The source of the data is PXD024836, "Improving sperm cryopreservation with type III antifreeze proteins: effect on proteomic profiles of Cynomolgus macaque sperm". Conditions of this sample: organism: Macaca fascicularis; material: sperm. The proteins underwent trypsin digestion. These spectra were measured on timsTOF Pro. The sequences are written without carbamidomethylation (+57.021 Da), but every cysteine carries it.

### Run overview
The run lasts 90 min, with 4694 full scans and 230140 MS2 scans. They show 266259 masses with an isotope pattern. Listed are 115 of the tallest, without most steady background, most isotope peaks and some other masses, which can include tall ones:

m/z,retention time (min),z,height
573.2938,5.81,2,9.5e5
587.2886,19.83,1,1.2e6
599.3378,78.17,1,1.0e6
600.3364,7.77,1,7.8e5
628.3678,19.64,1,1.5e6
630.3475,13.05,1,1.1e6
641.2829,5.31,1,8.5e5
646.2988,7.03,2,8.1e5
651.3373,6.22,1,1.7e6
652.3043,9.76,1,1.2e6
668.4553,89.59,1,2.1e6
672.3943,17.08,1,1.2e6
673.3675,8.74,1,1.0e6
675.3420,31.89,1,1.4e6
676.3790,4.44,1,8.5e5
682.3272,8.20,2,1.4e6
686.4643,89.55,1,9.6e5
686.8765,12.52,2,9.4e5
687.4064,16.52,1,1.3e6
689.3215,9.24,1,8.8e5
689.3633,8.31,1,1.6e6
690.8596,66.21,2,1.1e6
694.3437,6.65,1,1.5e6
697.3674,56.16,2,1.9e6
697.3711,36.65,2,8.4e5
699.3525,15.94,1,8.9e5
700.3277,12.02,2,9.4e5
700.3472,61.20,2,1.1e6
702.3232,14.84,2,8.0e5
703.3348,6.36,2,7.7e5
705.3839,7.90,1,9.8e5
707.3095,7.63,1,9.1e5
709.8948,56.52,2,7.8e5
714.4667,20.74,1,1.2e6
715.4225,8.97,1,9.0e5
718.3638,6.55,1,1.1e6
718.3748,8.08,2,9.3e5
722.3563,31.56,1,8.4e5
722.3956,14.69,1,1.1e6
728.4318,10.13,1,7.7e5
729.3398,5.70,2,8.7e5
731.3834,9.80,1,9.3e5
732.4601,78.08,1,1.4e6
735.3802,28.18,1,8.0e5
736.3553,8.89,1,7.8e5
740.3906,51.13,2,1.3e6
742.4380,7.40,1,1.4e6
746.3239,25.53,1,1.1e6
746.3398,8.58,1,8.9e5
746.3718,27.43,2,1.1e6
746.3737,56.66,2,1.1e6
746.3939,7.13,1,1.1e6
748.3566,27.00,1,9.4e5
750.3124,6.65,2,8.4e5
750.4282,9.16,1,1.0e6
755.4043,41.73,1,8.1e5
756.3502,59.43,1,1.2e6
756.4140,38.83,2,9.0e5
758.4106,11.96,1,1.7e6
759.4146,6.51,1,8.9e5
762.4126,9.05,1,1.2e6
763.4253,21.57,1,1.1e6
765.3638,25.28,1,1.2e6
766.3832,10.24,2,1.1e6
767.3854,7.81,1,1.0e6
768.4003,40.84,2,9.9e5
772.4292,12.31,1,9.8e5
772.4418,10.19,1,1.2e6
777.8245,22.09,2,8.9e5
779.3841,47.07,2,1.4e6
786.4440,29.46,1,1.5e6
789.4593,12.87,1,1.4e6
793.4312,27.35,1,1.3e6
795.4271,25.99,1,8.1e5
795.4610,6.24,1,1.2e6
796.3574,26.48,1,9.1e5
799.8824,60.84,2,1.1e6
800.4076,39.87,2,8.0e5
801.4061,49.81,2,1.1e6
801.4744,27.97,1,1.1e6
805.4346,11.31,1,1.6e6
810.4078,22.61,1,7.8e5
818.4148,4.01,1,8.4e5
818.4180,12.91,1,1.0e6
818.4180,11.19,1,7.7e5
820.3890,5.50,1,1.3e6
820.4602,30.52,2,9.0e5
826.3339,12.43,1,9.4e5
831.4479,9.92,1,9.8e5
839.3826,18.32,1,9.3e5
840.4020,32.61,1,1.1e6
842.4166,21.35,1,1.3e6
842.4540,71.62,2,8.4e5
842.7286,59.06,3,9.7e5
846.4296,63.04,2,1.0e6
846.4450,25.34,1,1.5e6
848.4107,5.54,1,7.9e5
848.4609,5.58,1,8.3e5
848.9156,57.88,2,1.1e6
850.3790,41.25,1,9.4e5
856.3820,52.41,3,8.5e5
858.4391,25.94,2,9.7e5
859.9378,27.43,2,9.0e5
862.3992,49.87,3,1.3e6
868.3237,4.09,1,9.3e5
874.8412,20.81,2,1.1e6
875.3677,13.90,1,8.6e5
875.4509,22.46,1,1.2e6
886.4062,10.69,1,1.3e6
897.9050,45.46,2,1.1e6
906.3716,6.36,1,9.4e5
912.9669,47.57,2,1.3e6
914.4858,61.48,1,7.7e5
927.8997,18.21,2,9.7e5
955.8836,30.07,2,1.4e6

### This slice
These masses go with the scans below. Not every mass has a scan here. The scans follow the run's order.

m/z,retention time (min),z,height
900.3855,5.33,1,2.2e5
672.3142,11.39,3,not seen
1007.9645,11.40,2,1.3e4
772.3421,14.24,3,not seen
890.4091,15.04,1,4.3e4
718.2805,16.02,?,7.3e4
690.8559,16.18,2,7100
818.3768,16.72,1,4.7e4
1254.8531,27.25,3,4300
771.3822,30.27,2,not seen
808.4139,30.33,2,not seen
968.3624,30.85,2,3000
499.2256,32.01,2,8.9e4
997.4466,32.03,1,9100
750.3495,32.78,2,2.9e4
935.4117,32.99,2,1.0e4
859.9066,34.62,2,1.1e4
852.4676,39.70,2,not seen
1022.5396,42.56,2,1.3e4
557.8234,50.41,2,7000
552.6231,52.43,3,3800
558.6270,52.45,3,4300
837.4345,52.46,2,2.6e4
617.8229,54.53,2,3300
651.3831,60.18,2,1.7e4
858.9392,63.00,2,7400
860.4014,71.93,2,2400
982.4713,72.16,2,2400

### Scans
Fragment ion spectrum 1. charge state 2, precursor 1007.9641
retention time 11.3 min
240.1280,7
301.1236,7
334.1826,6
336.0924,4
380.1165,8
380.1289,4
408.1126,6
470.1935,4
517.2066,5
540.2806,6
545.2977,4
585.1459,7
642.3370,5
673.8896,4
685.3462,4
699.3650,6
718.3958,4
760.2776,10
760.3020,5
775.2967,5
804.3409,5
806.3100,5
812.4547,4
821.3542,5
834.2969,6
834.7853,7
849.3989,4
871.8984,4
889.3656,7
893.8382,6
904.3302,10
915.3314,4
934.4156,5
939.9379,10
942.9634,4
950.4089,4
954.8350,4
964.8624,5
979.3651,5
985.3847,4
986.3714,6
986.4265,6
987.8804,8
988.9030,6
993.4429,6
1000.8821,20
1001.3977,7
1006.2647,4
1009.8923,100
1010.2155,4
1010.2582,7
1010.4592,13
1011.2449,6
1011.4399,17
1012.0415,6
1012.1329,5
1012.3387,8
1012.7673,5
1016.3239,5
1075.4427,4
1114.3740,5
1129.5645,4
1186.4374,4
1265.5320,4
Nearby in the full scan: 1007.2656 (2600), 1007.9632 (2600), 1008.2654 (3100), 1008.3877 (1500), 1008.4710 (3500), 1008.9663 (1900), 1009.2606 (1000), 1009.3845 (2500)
Peak annotations:
- y5, 545.2977
- y6, 642.3370
- y7, 699.3650
- y8, 812.4547
- b2, 301.1236
- b6, 760.2776
- b15^2, 821.3542
- y16-17^2, 849.3989
- b10-17, 1186.4374
Hits:
  HYQESDKGEELGPGNVQK (prob. 70%)
  something else (prob. 30%)

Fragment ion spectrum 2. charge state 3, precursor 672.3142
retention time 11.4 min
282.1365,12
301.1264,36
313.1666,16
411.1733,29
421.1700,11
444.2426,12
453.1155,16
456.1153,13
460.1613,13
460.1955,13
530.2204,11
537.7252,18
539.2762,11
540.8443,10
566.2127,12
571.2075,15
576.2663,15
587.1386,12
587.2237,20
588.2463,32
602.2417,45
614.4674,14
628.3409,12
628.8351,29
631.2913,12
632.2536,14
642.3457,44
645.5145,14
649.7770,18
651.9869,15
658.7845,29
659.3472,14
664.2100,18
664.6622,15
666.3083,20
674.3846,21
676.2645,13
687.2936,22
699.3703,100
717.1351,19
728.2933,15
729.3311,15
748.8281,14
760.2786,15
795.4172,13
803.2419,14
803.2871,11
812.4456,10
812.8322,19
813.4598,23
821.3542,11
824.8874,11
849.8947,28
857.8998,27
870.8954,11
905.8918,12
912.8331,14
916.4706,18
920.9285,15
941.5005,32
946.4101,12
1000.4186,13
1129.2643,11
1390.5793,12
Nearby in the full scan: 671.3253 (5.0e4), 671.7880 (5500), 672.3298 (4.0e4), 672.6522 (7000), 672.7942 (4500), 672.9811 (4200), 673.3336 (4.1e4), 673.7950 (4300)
Peak annotations:
- y6, 642.3457
- y7, 699.3703
- y8, 812.4456
- y9, 941.5005
- y12^2, 628.3409
- y16^2, 857.8998
- b2, 301.1264
- b6, 760.2786
- b9^2, 537.7252
- b10^2, 602.2417
- b11^2, 658.7845
- b12^2, 687.2936
- b15^2, 821.3542
- b16^2, 870.8954
- y6-17^2, 313.1666
- y8-17, 795.4172
- b3-18, 411.1733
- b11-18^2, 649.7770
- b15-17^2, 812.8322
- p-18^3, 666.3083
- internal-YQE, 421.1700
- internal-QESD, 460.1613
- internal-ESDK, 460.1955
Hits:
  HYQESDKGEELGPGNVQK (prob. 90%)

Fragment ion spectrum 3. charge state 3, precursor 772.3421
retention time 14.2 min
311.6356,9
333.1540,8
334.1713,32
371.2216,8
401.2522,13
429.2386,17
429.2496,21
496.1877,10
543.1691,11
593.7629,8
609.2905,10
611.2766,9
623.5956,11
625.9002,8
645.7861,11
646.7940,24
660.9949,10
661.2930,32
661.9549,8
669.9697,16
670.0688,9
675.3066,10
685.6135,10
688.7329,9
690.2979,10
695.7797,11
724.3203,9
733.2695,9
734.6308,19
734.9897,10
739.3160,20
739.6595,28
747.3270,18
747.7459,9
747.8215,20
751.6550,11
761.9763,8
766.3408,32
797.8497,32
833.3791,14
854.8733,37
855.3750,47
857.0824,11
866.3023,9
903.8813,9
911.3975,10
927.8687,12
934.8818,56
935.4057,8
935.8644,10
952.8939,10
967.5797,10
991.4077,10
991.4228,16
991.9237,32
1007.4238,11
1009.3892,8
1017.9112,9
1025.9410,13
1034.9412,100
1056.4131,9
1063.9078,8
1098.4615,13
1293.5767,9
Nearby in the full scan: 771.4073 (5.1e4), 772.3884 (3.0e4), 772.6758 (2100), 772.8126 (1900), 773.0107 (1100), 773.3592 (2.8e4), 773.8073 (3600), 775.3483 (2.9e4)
Peak annotations:
- y5^2, 333.1540
- y7, 833.3791
- y9, 1007.4238
- y12^2, 646.7940
- y14^2, 747.3270
- y15^2, 797.8497
- y16^2, 854.8733
- y17^2, 934.8818
- y18^2, 991.4228
- y19^2, 1034.9412
- y19^3, 690.2979
- y20^3, 739.3160
- b3, 334.1713
- y19-18^2, 1025.9410
- b4-18, 429.2496
- p-18^3, 766.3408
- y16^2 M+1, 855.3750
- y18^2 M+1, 991.9237
Hits:
  VFSLCNTSNPTSSSPAHKDEH (prob. 90%)

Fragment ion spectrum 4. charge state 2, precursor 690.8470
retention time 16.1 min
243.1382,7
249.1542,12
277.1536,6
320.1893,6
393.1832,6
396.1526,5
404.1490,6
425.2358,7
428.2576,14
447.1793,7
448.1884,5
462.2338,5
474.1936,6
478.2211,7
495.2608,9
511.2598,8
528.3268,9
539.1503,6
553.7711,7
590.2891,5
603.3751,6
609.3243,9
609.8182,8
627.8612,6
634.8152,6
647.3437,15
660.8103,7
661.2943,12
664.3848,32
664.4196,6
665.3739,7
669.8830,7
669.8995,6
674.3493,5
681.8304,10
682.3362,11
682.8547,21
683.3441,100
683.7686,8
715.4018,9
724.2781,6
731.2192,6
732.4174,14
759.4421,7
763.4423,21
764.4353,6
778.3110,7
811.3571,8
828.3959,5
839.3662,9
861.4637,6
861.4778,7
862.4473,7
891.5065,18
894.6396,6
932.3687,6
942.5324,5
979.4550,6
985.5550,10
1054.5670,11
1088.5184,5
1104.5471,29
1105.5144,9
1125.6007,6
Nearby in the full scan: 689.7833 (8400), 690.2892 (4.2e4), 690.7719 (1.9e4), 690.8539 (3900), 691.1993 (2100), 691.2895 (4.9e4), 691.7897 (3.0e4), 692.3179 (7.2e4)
Peak annotations:
- y5, 603.3751
- y6, 732.4174
- y7, 861.4637
- y8^2, 495.2608
- y9, 1104.5471
- y10^2, 609.3243
- b2, 277.1536
- b6, 778.3110
- y6-17, 715.4018
- a2, 249.1542
- p-18^2, 681.8304
- p-17^2, 682.3362
Hits:
  YIDQEELNKTK (prob. 99%)

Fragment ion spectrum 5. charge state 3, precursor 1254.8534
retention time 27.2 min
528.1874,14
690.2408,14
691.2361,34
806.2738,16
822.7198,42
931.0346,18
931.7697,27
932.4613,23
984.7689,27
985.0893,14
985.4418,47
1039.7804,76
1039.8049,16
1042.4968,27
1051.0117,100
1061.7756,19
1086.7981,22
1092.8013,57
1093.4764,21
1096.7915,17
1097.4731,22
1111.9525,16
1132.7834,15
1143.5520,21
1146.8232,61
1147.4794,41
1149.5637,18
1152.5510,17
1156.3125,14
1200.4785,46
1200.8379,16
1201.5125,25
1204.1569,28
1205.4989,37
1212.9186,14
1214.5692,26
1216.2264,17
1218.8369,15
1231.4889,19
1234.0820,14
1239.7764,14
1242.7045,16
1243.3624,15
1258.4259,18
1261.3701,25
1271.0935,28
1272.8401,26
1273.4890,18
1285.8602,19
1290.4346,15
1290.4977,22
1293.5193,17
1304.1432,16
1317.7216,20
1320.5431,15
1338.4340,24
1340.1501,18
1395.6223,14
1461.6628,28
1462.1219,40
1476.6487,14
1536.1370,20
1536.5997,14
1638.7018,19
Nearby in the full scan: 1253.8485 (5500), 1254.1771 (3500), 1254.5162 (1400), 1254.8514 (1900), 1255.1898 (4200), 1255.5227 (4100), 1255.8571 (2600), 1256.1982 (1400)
Peak annotations: none
Hits: no reliable match

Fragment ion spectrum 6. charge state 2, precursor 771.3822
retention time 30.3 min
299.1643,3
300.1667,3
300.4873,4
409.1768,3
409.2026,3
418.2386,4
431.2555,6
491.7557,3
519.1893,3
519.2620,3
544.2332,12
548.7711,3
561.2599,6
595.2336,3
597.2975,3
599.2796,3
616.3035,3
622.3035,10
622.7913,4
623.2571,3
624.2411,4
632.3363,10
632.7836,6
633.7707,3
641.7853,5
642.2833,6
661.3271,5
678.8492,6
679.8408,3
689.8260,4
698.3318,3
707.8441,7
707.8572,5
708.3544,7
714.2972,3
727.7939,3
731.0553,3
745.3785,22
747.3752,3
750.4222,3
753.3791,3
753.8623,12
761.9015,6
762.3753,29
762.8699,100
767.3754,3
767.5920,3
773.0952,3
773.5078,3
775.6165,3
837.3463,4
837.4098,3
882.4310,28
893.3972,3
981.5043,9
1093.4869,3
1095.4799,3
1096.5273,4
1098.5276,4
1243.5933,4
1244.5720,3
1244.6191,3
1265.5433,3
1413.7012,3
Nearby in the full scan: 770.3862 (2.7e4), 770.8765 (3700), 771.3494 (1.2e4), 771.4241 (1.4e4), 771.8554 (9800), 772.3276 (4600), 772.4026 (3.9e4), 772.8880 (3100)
Peak annotations:
- y4, 431.2555
- y7, 745.3785
- y8, 882.4310
- y9, 981.5043
- y10, 1096.5273
- y10^2, 548.7711
- y11, 1243.5933
- y11^2, 622.3035
- y12^2, 678.8492
- y13, 1413.7012
- b3, 299.1643
- b5, 561.2599
- b12^2, 641.7853
- b13^2, 698.3318
- b5-17, 544.2332
- b10-18, 1093.4869
- b12-17, 1265.5433
- b12-18^2, 632.7836
- b13-17^2, 689.8260
- p-18^2, 762.3753
- p-17^2, 762.8699
- b12^2 M+1, 642.2833
Hits:
  QGLFDVHNEANGIK (prob. 99%)

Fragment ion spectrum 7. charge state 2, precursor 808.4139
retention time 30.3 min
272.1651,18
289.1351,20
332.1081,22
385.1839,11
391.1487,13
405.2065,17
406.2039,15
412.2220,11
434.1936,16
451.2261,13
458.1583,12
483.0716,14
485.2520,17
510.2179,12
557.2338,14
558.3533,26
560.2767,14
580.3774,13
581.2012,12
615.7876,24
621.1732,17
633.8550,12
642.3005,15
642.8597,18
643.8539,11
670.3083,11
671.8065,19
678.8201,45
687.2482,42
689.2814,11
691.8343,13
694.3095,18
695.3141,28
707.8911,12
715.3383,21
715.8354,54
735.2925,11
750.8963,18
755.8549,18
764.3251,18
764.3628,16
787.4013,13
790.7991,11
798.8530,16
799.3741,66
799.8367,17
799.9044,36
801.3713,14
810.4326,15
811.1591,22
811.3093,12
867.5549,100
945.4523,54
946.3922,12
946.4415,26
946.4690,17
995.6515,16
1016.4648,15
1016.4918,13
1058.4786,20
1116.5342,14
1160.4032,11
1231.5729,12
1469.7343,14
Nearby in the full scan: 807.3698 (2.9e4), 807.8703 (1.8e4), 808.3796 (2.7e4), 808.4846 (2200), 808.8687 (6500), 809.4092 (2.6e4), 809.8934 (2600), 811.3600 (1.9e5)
Peak annotations:
- y5, 558.3533
- y8, 867.5549
- y9, 995.6515
- y11^2, 642.8597
- y13^2, 750.8963
- b3, 332.1081
- b5, 621.1732
- b9, 1058.4786
- b12^2, 678.8201
- b13, 1469.7343
- y11-18^2, 633.8550
- b12-17^2, 670.3083
- p-17^2, 799.9044
- internal-CKPV, 485.2520
Hits:
  DSEECKPVIINALK (prob. 99%)

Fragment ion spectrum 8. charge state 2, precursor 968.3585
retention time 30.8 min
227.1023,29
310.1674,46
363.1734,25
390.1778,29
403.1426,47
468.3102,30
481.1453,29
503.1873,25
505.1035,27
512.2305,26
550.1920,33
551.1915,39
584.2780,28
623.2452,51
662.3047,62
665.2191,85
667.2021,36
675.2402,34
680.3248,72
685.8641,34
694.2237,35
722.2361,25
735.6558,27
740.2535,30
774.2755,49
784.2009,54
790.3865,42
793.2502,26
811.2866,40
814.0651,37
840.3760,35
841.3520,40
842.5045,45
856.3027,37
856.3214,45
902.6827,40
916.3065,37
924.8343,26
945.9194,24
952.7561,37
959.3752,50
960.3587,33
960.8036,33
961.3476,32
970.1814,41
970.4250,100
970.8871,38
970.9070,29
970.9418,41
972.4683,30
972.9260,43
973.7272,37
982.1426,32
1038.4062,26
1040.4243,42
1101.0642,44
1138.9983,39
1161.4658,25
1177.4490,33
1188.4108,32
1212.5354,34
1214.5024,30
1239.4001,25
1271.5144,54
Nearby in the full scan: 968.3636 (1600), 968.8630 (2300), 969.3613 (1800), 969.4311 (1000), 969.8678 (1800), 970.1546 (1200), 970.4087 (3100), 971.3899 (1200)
Peak annotations:
- y4, 512.2305
- y6, 680.3248
- y9, 1040.4243
- y11, 1214.5024
- y12, 1271.5144
- b2, 227.1023
- b4, 550.1920
- b5, 665.2191
- b6, 722.2361
- y6-18, 662.3047
- p-18^2, 959.3752
Hits:
  PEYCDGSSAECPADSYK (prob. 80%)
  something else (prob. 20%)

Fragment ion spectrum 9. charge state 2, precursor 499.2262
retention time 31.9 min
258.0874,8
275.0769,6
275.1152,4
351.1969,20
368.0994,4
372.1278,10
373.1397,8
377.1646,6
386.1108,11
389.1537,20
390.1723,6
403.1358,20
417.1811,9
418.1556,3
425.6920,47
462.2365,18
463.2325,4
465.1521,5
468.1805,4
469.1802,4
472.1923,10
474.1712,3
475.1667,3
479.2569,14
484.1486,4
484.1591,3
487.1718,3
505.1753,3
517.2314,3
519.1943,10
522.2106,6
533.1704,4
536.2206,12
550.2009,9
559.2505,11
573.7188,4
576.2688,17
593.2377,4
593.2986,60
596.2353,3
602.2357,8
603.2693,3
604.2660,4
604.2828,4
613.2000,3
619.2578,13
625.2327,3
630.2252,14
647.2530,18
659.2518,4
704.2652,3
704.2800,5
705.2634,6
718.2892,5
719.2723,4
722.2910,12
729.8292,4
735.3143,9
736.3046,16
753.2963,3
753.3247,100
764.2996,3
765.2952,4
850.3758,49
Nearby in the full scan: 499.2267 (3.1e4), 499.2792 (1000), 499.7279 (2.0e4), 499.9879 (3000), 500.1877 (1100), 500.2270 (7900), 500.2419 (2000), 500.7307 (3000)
Peak annotations:
- y3, 351.1969
- y4, 479.2569
- y5, 593.2986
- y6, 753.3247
- y6^2, 377.1646
- y7, 850.3758
- y7^2, 425.6920
- b4, 519.1943
- b5, 647.2530
- y5-17, 576.2688
- y6-17, 736.3046
- y7-17^2, 417.1811
- b5-17, 630.2252
- a5, 619.2578
- internal-PC, 258.0874
- internal-CN, 275.0769
- internal-PCN, 372.1278
- internal-NQF, 390.1723
- internal-CNQ, 403.1358
- internal-CNQF, 550.2009
Hits:
  FPCNQFGK (prob. 99%)

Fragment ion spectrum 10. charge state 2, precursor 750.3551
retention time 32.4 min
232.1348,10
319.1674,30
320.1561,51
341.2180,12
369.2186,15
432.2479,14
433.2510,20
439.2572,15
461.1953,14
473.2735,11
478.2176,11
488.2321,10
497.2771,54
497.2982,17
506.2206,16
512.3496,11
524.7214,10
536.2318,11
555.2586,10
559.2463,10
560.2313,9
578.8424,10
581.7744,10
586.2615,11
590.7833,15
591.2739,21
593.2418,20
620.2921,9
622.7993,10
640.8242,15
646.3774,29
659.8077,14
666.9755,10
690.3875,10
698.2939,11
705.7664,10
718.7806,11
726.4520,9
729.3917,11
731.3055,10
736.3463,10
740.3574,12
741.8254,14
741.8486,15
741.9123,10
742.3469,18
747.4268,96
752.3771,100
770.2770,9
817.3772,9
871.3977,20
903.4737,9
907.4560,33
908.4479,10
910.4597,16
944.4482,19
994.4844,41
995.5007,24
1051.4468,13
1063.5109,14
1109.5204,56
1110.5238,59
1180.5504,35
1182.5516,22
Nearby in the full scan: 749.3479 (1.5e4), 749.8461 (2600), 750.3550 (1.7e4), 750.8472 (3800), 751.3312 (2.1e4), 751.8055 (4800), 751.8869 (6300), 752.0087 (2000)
Peak annotations:
- y2, 232.1348
- y3, 319.1674
- y4, 432.2479
- y6, 646.3774
- y7, 747.4268
- y8, 907.4560
- y9, 994.4844
- y10, 1109.5204
- y10^2, 555.2586
- y11, 1180.5504
- y11^2, 590.7833
- b3, 320.1561
- b5, 506.2206
- b6, 593.2418
- y11-18^2, 581.7744
- y13-18^2, 659.8077
- p-17^2, 741.8486
- p-17^2 M+1, 742.3469
- y10 M+1, 1110.5238
Hits:
  YGVADSCTTLLSGR (prob. 99%)

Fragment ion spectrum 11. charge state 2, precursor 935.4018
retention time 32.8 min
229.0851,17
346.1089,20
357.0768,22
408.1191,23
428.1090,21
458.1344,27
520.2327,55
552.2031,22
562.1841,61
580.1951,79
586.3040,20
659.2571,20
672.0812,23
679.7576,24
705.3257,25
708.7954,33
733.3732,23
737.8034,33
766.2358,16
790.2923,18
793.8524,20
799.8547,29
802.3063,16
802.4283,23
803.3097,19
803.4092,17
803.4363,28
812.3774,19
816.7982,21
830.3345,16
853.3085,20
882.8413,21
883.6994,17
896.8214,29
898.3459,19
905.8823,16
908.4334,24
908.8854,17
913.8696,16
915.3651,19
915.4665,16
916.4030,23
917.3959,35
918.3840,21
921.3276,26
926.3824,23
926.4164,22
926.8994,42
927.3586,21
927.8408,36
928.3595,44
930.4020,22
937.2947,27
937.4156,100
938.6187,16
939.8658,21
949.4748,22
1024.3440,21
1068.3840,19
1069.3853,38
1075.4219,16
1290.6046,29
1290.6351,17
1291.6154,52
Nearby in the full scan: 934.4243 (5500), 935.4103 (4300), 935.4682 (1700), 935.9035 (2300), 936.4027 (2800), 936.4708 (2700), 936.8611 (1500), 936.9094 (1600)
Peak annotations:
- y8, 802.4283
- y12, 1290.6351
- b6, 580.1951
- b9, 921.3276
- b10, 1068.3840
- b6-18, 562.1841
- b7-18, 659.2571
- a6, 552.2031
- p-18^2, 926.4164
- p-17^2, 926.8994
Hits:
  SCGSSTPDEFPTDIAGTK (prob. 60%)
  something else (prob. 40%)

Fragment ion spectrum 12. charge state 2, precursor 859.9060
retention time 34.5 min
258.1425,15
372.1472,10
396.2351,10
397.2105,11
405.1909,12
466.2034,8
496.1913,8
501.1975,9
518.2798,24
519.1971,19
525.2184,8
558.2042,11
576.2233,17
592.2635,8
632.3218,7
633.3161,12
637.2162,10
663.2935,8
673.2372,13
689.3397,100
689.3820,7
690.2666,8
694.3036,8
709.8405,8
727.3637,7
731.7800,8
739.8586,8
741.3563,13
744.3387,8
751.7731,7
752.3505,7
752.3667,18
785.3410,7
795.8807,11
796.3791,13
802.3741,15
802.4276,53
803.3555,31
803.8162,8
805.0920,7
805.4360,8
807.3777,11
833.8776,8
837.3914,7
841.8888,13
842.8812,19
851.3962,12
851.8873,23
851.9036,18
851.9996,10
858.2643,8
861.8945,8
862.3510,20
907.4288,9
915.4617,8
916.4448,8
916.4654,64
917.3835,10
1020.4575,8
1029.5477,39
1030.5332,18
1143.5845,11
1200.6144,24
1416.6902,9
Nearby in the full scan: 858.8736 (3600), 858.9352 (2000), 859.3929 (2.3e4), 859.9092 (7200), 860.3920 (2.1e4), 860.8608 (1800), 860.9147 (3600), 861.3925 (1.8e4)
Peak annotations:
- y3, 405.1909
- y4, 518.2798
- y5, 632.3218
- y6, 689.3397
- y7, 802.4276
- y8, 916.4654
- y9, 1029.5477
- y10, 1143.5845
- y11, 1200.6144
- y13, 1416.6902
- y14^2, 752.3667
- y15^2, 795.8807
- b6, 519.1971
- b7, 576.2233
- b8, 690.2666
- b9, 803.3555
- b10, 917.3835
- y2-18, 258.1425
- b5-18, 372.1472
- b6-18, 501.1975
- b7-18, 558.2042
- b8-17, 673.2372
- b9-18, 785.3410
- p-17^2, 851.3962
- y15^2 M+1, 796.3791
- p-17^2 M+1, 851.9036
Hits:
  AGSSSEGNLNLGNLEEK (prob. 99%)

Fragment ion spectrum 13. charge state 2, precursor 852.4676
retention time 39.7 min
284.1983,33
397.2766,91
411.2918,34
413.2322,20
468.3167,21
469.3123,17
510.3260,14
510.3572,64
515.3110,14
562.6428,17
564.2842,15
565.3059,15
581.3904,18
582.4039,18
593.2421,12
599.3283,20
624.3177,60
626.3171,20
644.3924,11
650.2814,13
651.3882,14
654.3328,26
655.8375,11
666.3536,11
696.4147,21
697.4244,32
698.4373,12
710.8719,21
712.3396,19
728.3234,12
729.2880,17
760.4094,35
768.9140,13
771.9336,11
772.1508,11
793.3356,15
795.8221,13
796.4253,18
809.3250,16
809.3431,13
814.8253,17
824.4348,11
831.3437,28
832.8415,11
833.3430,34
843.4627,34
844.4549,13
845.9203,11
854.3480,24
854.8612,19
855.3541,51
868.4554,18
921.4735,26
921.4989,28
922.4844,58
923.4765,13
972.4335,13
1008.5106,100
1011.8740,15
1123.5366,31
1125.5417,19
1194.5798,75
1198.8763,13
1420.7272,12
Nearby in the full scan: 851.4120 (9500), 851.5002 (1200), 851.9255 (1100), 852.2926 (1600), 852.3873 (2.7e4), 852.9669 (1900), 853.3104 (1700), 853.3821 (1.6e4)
Peak annotations:
- y5, 624.3177
- y7, 824.4348
- y8, 921.4989
- y9, 1008.5106
- y10, 1123.5366
- y11, 1194.5798
- y12^2, 654.3328
- y13, 1420.7272
- y13^2, 710.8719
- y14^2, 760.4094
- b3, 284.1983
- b4, 397.2766
- b5, 510.3572
- b6, 581.3904
- b7, 696.4147
- p-18^2, 843.4627
Hits:
  LAVLIADSPISPHTNR (prob. 99%)

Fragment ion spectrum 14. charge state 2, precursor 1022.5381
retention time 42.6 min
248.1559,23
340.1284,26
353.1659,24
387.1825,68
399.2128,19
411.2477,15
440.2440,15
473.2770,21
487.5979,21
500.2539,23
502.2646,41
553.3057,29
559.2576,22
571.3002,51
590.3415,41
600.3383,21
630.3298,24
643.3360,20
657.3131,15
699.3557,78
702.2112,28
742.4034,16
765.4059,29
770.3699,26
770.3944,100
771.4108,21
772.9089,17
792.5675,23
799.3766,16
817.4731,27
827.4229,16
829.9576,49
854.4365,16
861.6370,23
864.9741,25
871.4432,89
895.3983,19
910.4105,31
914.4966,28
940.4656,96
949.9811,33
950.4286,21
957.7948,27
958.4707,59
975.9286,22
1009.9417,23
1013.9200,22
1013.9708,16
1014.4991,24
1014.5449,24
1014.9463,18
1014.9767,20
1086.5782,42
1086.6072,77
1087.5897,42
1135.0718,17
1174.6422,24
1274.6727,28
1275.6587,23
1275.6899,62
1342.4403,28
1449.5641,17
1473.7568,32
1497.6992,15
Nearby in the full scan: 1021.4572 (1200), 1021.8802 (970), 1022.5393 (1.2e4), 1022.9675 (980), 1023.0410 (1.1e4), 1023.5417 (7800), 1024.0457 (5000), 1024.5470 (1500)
Peak annotations:
- y2, 248.1559
- y6, 590.3415
- y9, 817.4731
- y12, 1086.6072
- y14, 1274.6727
- y17, 1473.7568
- y18^2, 772.9089
- y20^2, 864.9741
- y21^2, 914.4966
- b4, 387.1825
- b6, 571.3002
- b8, 699.3557
- b9, 770.3944
- b10, 871.4432
- b11, 958.4707
- b11-18, 940.4656
- a9, 742.4034
Hits:
  TDVAIAGAATSPATGAVSIAATK (prob. 99%)

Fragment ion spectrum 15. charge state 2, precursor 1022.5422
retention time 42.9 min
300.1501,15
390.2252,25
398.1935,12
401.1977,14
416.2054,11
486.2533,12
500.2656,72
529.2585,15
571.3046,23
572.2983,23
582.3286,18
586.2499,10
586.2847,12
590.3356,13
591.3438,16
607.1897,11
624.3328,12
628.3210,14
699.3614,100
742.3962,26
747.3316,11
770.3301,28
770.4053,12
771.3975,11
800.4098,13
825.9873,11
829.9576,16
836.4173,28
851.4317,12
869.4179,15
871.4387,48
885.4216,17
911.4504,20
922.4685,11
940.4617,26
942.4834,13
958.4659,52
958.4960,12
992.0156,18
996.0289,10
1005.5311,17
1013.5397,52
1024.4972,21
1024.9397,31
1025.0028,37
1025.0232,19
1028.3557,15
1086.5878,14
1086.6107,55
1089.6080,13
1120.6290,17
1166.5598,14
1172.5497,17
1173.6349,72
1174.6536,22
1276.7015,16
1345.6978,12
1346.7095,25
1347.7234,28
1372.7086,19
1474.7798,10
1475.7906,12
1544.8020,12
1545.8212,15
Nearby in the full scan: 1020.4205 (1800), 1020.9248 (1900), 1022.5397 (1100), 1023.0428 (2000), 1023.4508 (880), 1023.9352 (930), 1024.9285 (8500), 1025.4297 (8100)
Same precursor as scan 14 and at about the same time. The peaks in common include scan 14's b6, b8, b9, b10, y6 and y12.
Peak annotations:
- y4, 390.2252
- y6, 590.3356
- y12, 1086.6107
- y13, 1173.6349
- y15, 1345.6978
- y18, 1544.8020
- b5, 500.2656
- b6, 571.3046
- b7, 628.3210
- b8, 699.3614
- b9, 770.4053
- b10, 871.4387
- b11, 958.4960
- b11-18, 940.4617
- p-18^2, 1013.5397
Hits:
  TDVAIAGAATSPATGAVSIAATK (prob. 90%)

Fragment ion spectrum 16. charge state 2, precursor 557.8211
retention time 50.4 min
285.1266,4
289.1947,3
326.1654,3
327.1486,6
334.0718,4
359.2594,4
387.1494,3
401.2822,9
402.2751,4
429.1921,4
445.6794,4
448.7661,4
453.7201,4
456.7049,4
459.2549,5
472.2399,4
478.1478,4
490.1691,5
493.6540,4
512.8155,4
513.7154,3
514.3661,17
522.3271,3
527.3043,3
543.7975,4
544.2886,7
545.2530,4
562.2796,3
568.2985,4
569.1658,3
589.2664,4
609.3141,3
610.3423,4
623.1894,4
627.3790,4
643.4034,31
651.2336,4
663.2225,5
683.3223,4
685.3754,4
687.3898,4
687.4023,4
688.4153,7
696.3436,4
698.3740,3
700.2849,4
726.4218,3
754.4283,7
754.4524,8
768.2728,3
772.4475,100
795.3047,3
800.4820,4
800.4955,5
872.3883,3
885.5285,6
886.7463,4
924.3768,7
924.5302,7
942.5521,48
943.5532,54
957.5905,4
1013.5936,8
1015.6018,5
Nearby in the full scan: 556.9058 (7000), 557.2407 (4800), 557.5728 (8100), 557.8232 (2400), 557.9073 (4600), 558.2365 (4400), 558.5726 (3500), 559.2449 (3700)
Peak annotations:
- y3, 401.2822
- y4, 514.3661
- y5, 643.4034
- y6, 772.4475
- y7, 885.5285
- y8, 942.5521
- y9, 1013.5936
- b5, 472.2399
- y6-18, 754.4283
- y8-18, 924.5302
- b7-18, 696.3436
- internal-GIEE, 429.1921
- y8 M+1, 943.5532
Hits:
  TAGIEELILR (prob. 99%)

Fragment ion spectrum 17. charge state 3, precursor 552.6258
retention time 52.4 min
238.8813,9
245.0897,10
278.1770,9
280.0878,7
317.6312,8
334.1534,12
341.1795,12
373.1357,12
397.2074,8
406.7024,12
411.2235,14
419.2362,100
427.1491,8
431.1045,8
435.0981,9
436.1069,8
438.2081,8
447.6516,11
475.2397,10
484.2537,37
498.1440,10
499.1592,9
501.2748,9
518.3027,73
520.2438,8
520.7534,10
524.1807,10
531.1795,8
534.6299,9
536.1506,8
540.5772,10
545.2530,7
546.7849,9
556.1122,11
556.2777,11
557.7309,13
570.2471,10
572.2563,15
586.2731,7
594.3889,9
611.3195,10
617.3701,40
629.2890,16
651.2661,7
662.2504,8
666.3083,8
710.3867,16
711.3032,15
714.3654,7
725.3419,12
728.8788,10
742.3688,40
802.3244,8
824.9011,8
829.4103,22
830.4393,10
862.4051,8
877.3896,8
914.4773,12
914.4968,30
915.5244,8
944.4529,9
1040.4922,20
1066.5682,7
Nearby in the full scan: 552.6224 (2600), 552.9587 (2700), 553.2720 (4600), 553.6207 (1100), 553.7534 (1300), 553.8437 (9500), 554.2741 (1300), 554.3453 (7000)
Peak annotations:
- y3, 419.2362
- y4, 518.3027
- y5, 617.3701
- y8, 914.4968
- y13^2, 728.8788
- b5, 572.2563
- b6, 629.2890
- b7, 742.3688
- b10^2, 520.2438
- y4-17, 501.2748
- b7-17, 725.3419
- internal-LS(-h2o)DV, 397.2074
Hits:
  KAQDEGLLS(-h2o)DVVPFR (prob. 45%)
  KAQDEGLLSD(-h2o)VVPFR (prob. 45%)
Same sequence; the site is what is uncertain.

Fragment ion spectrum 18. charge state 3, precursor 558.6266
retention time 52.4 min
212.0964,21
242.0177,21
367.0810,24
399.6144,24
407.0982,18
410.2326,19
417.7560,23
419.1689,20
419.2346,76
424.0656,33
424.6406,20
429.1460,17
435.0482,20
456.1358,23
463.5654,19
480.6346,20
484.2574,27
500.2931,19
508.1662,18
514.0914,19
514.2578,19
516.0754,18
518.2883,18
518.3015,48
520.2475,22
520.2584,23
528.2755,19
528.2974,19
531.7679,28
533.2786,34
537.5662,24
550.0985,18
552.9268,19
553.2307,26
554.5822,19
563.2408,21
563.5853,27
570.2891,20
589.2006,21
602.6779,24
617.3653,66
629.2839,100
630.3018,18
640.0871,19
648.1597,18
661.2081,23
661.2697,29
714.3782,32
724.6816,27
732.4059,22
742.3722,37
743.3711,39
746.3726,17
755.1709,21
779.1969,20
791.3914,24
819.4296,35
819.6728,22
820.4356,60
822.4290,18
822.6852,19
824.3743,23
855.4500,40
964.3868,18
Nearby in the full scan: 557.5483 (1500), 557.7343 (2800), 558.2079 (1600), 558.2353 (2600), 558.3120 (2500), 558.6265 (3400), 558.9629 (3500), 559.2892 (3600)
Peak annotations:
- y3, 419.2346
- y4, 518.3015
- y5, 617.3653
- y6, 732.4059
- y7, 819.4296
- b6, 629.2839
- b7, 742.3722
- b8, 855.4500
- y4-18, 500.2931
- y6-18, 714.3782
- b10-18^2, 520.2584
- b11-17^2, 570.2891
Hits:
  KAQDEGLLSDVVPFR (prob. 99%)

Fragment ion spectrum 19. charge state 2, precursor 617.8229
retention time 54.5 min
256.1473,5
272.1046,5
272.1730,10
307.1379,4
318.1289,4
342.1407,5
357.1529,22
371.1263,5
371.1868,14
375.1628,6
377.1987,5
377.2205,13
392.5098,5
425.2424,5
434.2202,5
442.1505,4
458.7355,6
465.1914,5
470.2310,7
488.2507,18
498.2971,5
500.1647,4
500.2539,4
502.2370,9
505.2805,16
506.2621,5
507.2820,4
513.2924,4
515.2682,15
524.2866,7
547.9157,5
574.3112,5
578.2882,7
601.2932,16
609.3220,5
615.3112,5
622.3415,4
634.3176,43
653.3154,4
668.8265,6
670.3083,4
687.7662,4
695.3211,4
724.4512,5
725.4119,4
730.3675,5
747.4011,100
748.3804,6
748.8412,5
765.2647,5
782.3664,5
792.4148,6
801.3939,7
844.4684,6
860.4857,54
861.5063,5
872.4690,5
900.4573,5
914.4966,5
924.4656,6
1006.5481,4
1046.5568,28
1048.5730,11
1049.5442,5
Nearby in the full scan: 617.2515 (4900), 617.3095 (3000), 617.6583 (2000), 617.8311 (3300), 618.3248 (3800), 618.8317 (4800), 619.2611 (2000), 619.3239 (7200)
Peak annotations:
- y3, 377.2205
- y4, 505.2805
- y5, 634.3176
- y6, 747.4011
- y7, 860.4857
- y8, 1046.5568
- y9^2, 574.3112
- b3, 375.1628
- b4, 488.2507
- b6, 730.3675
- y8-17^2, 515.2682
- b3-18, 357.1529
- b4-18, 470.2310
- p-17^2, 609.3220
- internal-LEQ, 371.1868
Hits:
  STWILEQMVK (prob. 99%)

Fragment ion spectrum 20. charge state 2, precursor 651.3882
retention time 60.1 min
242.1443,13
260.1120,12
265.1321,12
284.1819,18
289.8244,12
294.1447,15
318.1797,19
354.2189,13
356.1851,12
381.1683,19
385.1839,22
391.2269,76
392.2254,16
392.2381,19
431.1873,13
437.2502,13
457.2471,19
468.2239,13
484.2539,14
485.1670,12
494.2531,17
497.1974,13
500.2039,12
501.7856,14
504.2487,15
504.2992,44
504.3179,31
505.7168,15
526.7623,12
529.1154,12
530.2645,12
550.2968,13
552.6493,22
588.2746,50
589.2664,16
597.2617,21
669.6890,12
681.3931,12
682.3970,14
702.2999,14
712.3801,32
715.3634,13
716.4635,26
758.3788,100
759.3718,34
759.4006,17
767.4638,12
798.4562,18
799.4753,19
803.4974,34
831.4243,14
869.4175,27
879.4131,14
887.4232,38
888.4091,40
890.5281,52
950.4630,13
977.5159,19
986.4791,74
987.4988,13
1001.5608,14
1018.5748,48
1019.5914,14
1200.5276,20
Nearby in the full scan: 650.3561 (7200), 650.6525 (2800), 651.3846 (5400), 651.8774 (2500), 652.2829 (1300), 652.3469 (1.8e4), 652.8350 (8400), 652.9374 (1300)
Peak annotations:
- y3, 391.2269
- y4, 504.3179
- y6, 716.4635
- y7, 803.4974
- y8, 890.5281
- y9, 1018.5748
- b8, 798.4562
- y8-17^2, 437.2502
- y9-17, 1001.5608
- b7-18, 681.3931
Hits:
  IGLQSSIVIPFK (prob. 99%)

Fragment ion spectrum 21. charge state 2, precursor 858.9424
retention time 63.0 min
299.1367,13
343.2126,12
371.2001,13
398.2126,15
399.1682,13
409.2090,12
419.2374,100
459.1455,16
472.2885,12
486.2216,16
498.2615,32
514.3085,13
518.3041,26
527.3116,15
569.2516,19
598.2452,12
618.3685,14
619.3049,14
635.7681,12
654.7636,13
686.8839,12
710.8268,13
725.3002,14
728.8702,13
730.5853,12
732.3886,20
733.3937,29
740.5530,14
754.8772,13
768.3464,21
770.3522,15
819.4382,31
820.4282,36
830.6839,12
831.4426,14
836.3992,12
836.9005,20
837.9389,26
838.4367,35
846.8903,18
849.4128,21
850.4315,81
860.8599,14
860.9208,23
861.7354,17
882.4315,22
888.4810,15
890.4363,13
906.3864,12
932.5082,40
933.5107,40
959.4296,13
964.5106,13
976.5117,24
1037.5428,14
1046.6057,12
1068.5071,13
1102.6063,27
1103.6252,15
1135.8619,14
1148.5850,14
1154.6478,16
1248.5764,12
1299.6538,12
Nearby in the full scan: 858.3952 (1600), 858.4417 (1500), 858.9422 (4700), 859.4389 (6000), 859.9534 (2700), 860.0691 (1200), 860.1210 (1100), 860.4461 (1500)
Relative to scan 18, this peptide measures about 43.01 Da heavier. The peaks in common include scan 18's y3, y4, y6 and y7.
Peak annotations:
- y3, 419.2374
- y4, 518.3041
- y6, 732.3886
- y7, 819.4382
- y8, 932.5082
- y10, 1102.6063
- b3, 371.2001
- b4, 486.2216
- y13-18^2, 728.8702
- b5-17, 598.2452
- b7-17, 768.3464
- a3, 343.2126
- p-17^2, 850.4315
- y8 M+1, 933.5107
Hits:
  K(carb)AQDEGLLSDVVPFR (prob. 90%)

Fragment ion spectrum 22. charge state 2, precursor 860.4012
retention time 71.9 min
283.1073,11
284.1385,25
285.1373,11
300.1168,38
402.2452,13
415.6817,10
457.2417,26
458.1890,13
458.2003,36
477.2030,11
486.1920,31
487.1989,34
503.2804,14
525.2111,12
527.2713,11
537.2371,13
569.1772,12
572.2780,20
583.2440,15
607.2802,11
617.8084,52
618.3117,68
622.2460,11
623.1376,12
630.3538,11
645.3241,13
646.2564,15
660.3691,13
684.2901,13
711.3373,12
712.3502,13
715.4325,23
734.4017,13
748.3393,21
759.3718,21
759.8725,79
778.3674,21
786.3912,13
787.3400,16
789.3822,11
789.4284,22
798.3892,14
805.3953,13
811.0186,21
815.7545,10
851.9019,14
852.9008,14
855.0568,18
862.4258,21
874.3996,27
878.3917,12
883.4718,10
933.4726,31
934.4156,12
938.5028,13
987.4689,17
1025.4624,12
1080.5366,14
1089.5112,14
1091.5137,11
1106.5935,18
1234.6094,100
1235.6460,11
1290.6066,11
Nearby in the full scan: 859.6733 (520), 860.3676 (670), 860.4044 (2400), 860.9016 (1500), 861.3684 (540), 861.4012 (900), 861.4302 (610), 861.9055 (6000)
Peak annotations:
- y4, 457.2417
- y5, 572.2780
- y7, 786.3912
- y8, 933.4726
- y9, 1080.5366
- y11, 1234.6094
- y11^2, 617.8084
- y13^2, 759.3718
- b3, 300.1168
- b4, 486.1920
- b5, 583.2440
- b7, 787.3400
- b6-18, 622.2460
- a4, 458.2003
- p-17^2, 851.9019
- y11^2 M+1, 618.3117
Hits:
  DSPWPGFFTLDGQPR (prob. 99%)

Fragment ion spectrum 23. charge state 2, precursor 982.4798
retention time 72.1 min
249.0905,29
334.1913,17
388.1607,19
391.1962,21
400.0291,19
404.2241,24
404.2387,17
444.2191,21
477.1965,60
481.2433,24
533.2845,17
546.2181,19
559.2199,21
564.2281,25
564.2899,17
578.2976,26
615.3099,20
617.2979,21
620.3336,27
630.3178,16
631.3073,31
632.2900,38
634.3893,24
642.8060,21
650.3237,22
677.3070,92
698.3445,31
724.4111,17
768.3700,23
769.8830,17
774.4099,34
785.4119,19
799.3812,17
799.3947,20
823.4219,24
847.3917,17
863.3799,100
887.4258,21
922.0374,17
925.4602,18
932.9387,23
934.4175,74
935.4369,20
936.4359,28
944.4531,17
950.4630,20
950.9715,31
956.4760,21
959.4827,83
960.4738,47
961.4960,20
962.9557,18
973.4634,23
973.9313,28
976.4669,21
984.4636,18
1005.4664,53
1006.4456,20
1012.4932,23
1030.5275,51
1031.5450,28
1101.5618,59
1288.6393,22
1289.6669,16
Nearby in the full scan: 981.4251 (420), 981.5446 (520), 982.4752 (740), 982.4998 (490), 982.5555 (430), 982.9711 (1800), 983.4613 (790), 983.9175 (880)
Peak annotations:
- y3, 404.2241
- y6, 774.4099
- y8, 959.4827
- y9, 1030.5275
- y10, 1101.5618
- b2, 249.0905
- b4, 477.1965
- b5, 564.2281
- b6, 677.3070
- b7, 863.3799
- b8, 934.4175
- b9, 1005.4664
- y9-18, 1012.4932
- b5-18, 546.2181
- b7-64, 799.3947
- p-18^2, 973.4634
Hits:
  TM(ox)LDSLWAAGQELQAWK (prob. 99%)

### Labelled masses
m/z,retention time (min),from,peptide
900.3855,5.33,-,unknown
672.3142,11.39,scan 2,HYQESDKGEELGPGNVQK
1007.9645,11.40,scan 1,HYQESDKGEELGPGNVQK (uncertain)
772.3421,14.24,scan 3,VFSLCNTSNPTSSSPAHKDEH
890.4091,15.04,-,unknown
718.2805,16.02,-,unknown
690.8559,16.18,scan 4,YIDQEELNKTK
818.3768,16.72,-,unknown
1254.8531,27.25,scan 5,unknown
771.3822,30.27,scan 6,QGLFDVHNEANGIK
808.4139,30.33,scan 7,DSEECKPVIINALK
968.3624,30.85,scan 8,PEYCDGSSAECPADSYK (uncertain)
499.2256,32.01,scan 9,FPCNQFGK
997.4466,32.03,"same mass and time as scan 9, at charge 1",FPCNQFGK
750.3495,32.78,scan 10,YGVADSCTTLLSGR
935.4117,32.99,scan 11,SCGSSTPDEFPTDIAGTK (uncertain)
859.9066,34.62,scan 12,AGSSSEGNLNLGNLEEK
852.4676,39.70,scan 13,LAVLIADSPISPHTNR
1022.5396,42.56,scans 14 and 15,TDVAIAGAATSPATGAVSIAATK
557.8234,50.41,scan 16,TAGIEELILR
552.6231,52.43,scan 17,KAQDEGLLS(-h2o)DVVPFR (site uncertain)
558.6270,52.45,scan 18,KAQDEGLLSDVVPFR
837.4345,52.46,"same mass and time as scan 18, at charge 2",KAQDEGLLSDVVPFR
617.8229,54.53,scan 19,STWILEQMVK
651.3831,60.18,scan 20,IGLQSSIVIPFK
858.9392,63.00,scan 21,K(carb)AQDEGLLSDVVPFR
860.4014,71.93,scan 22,DSPWPGFFTLDGQPR
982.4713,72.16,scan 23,TM(ox)LDSLWAAGQELQAWK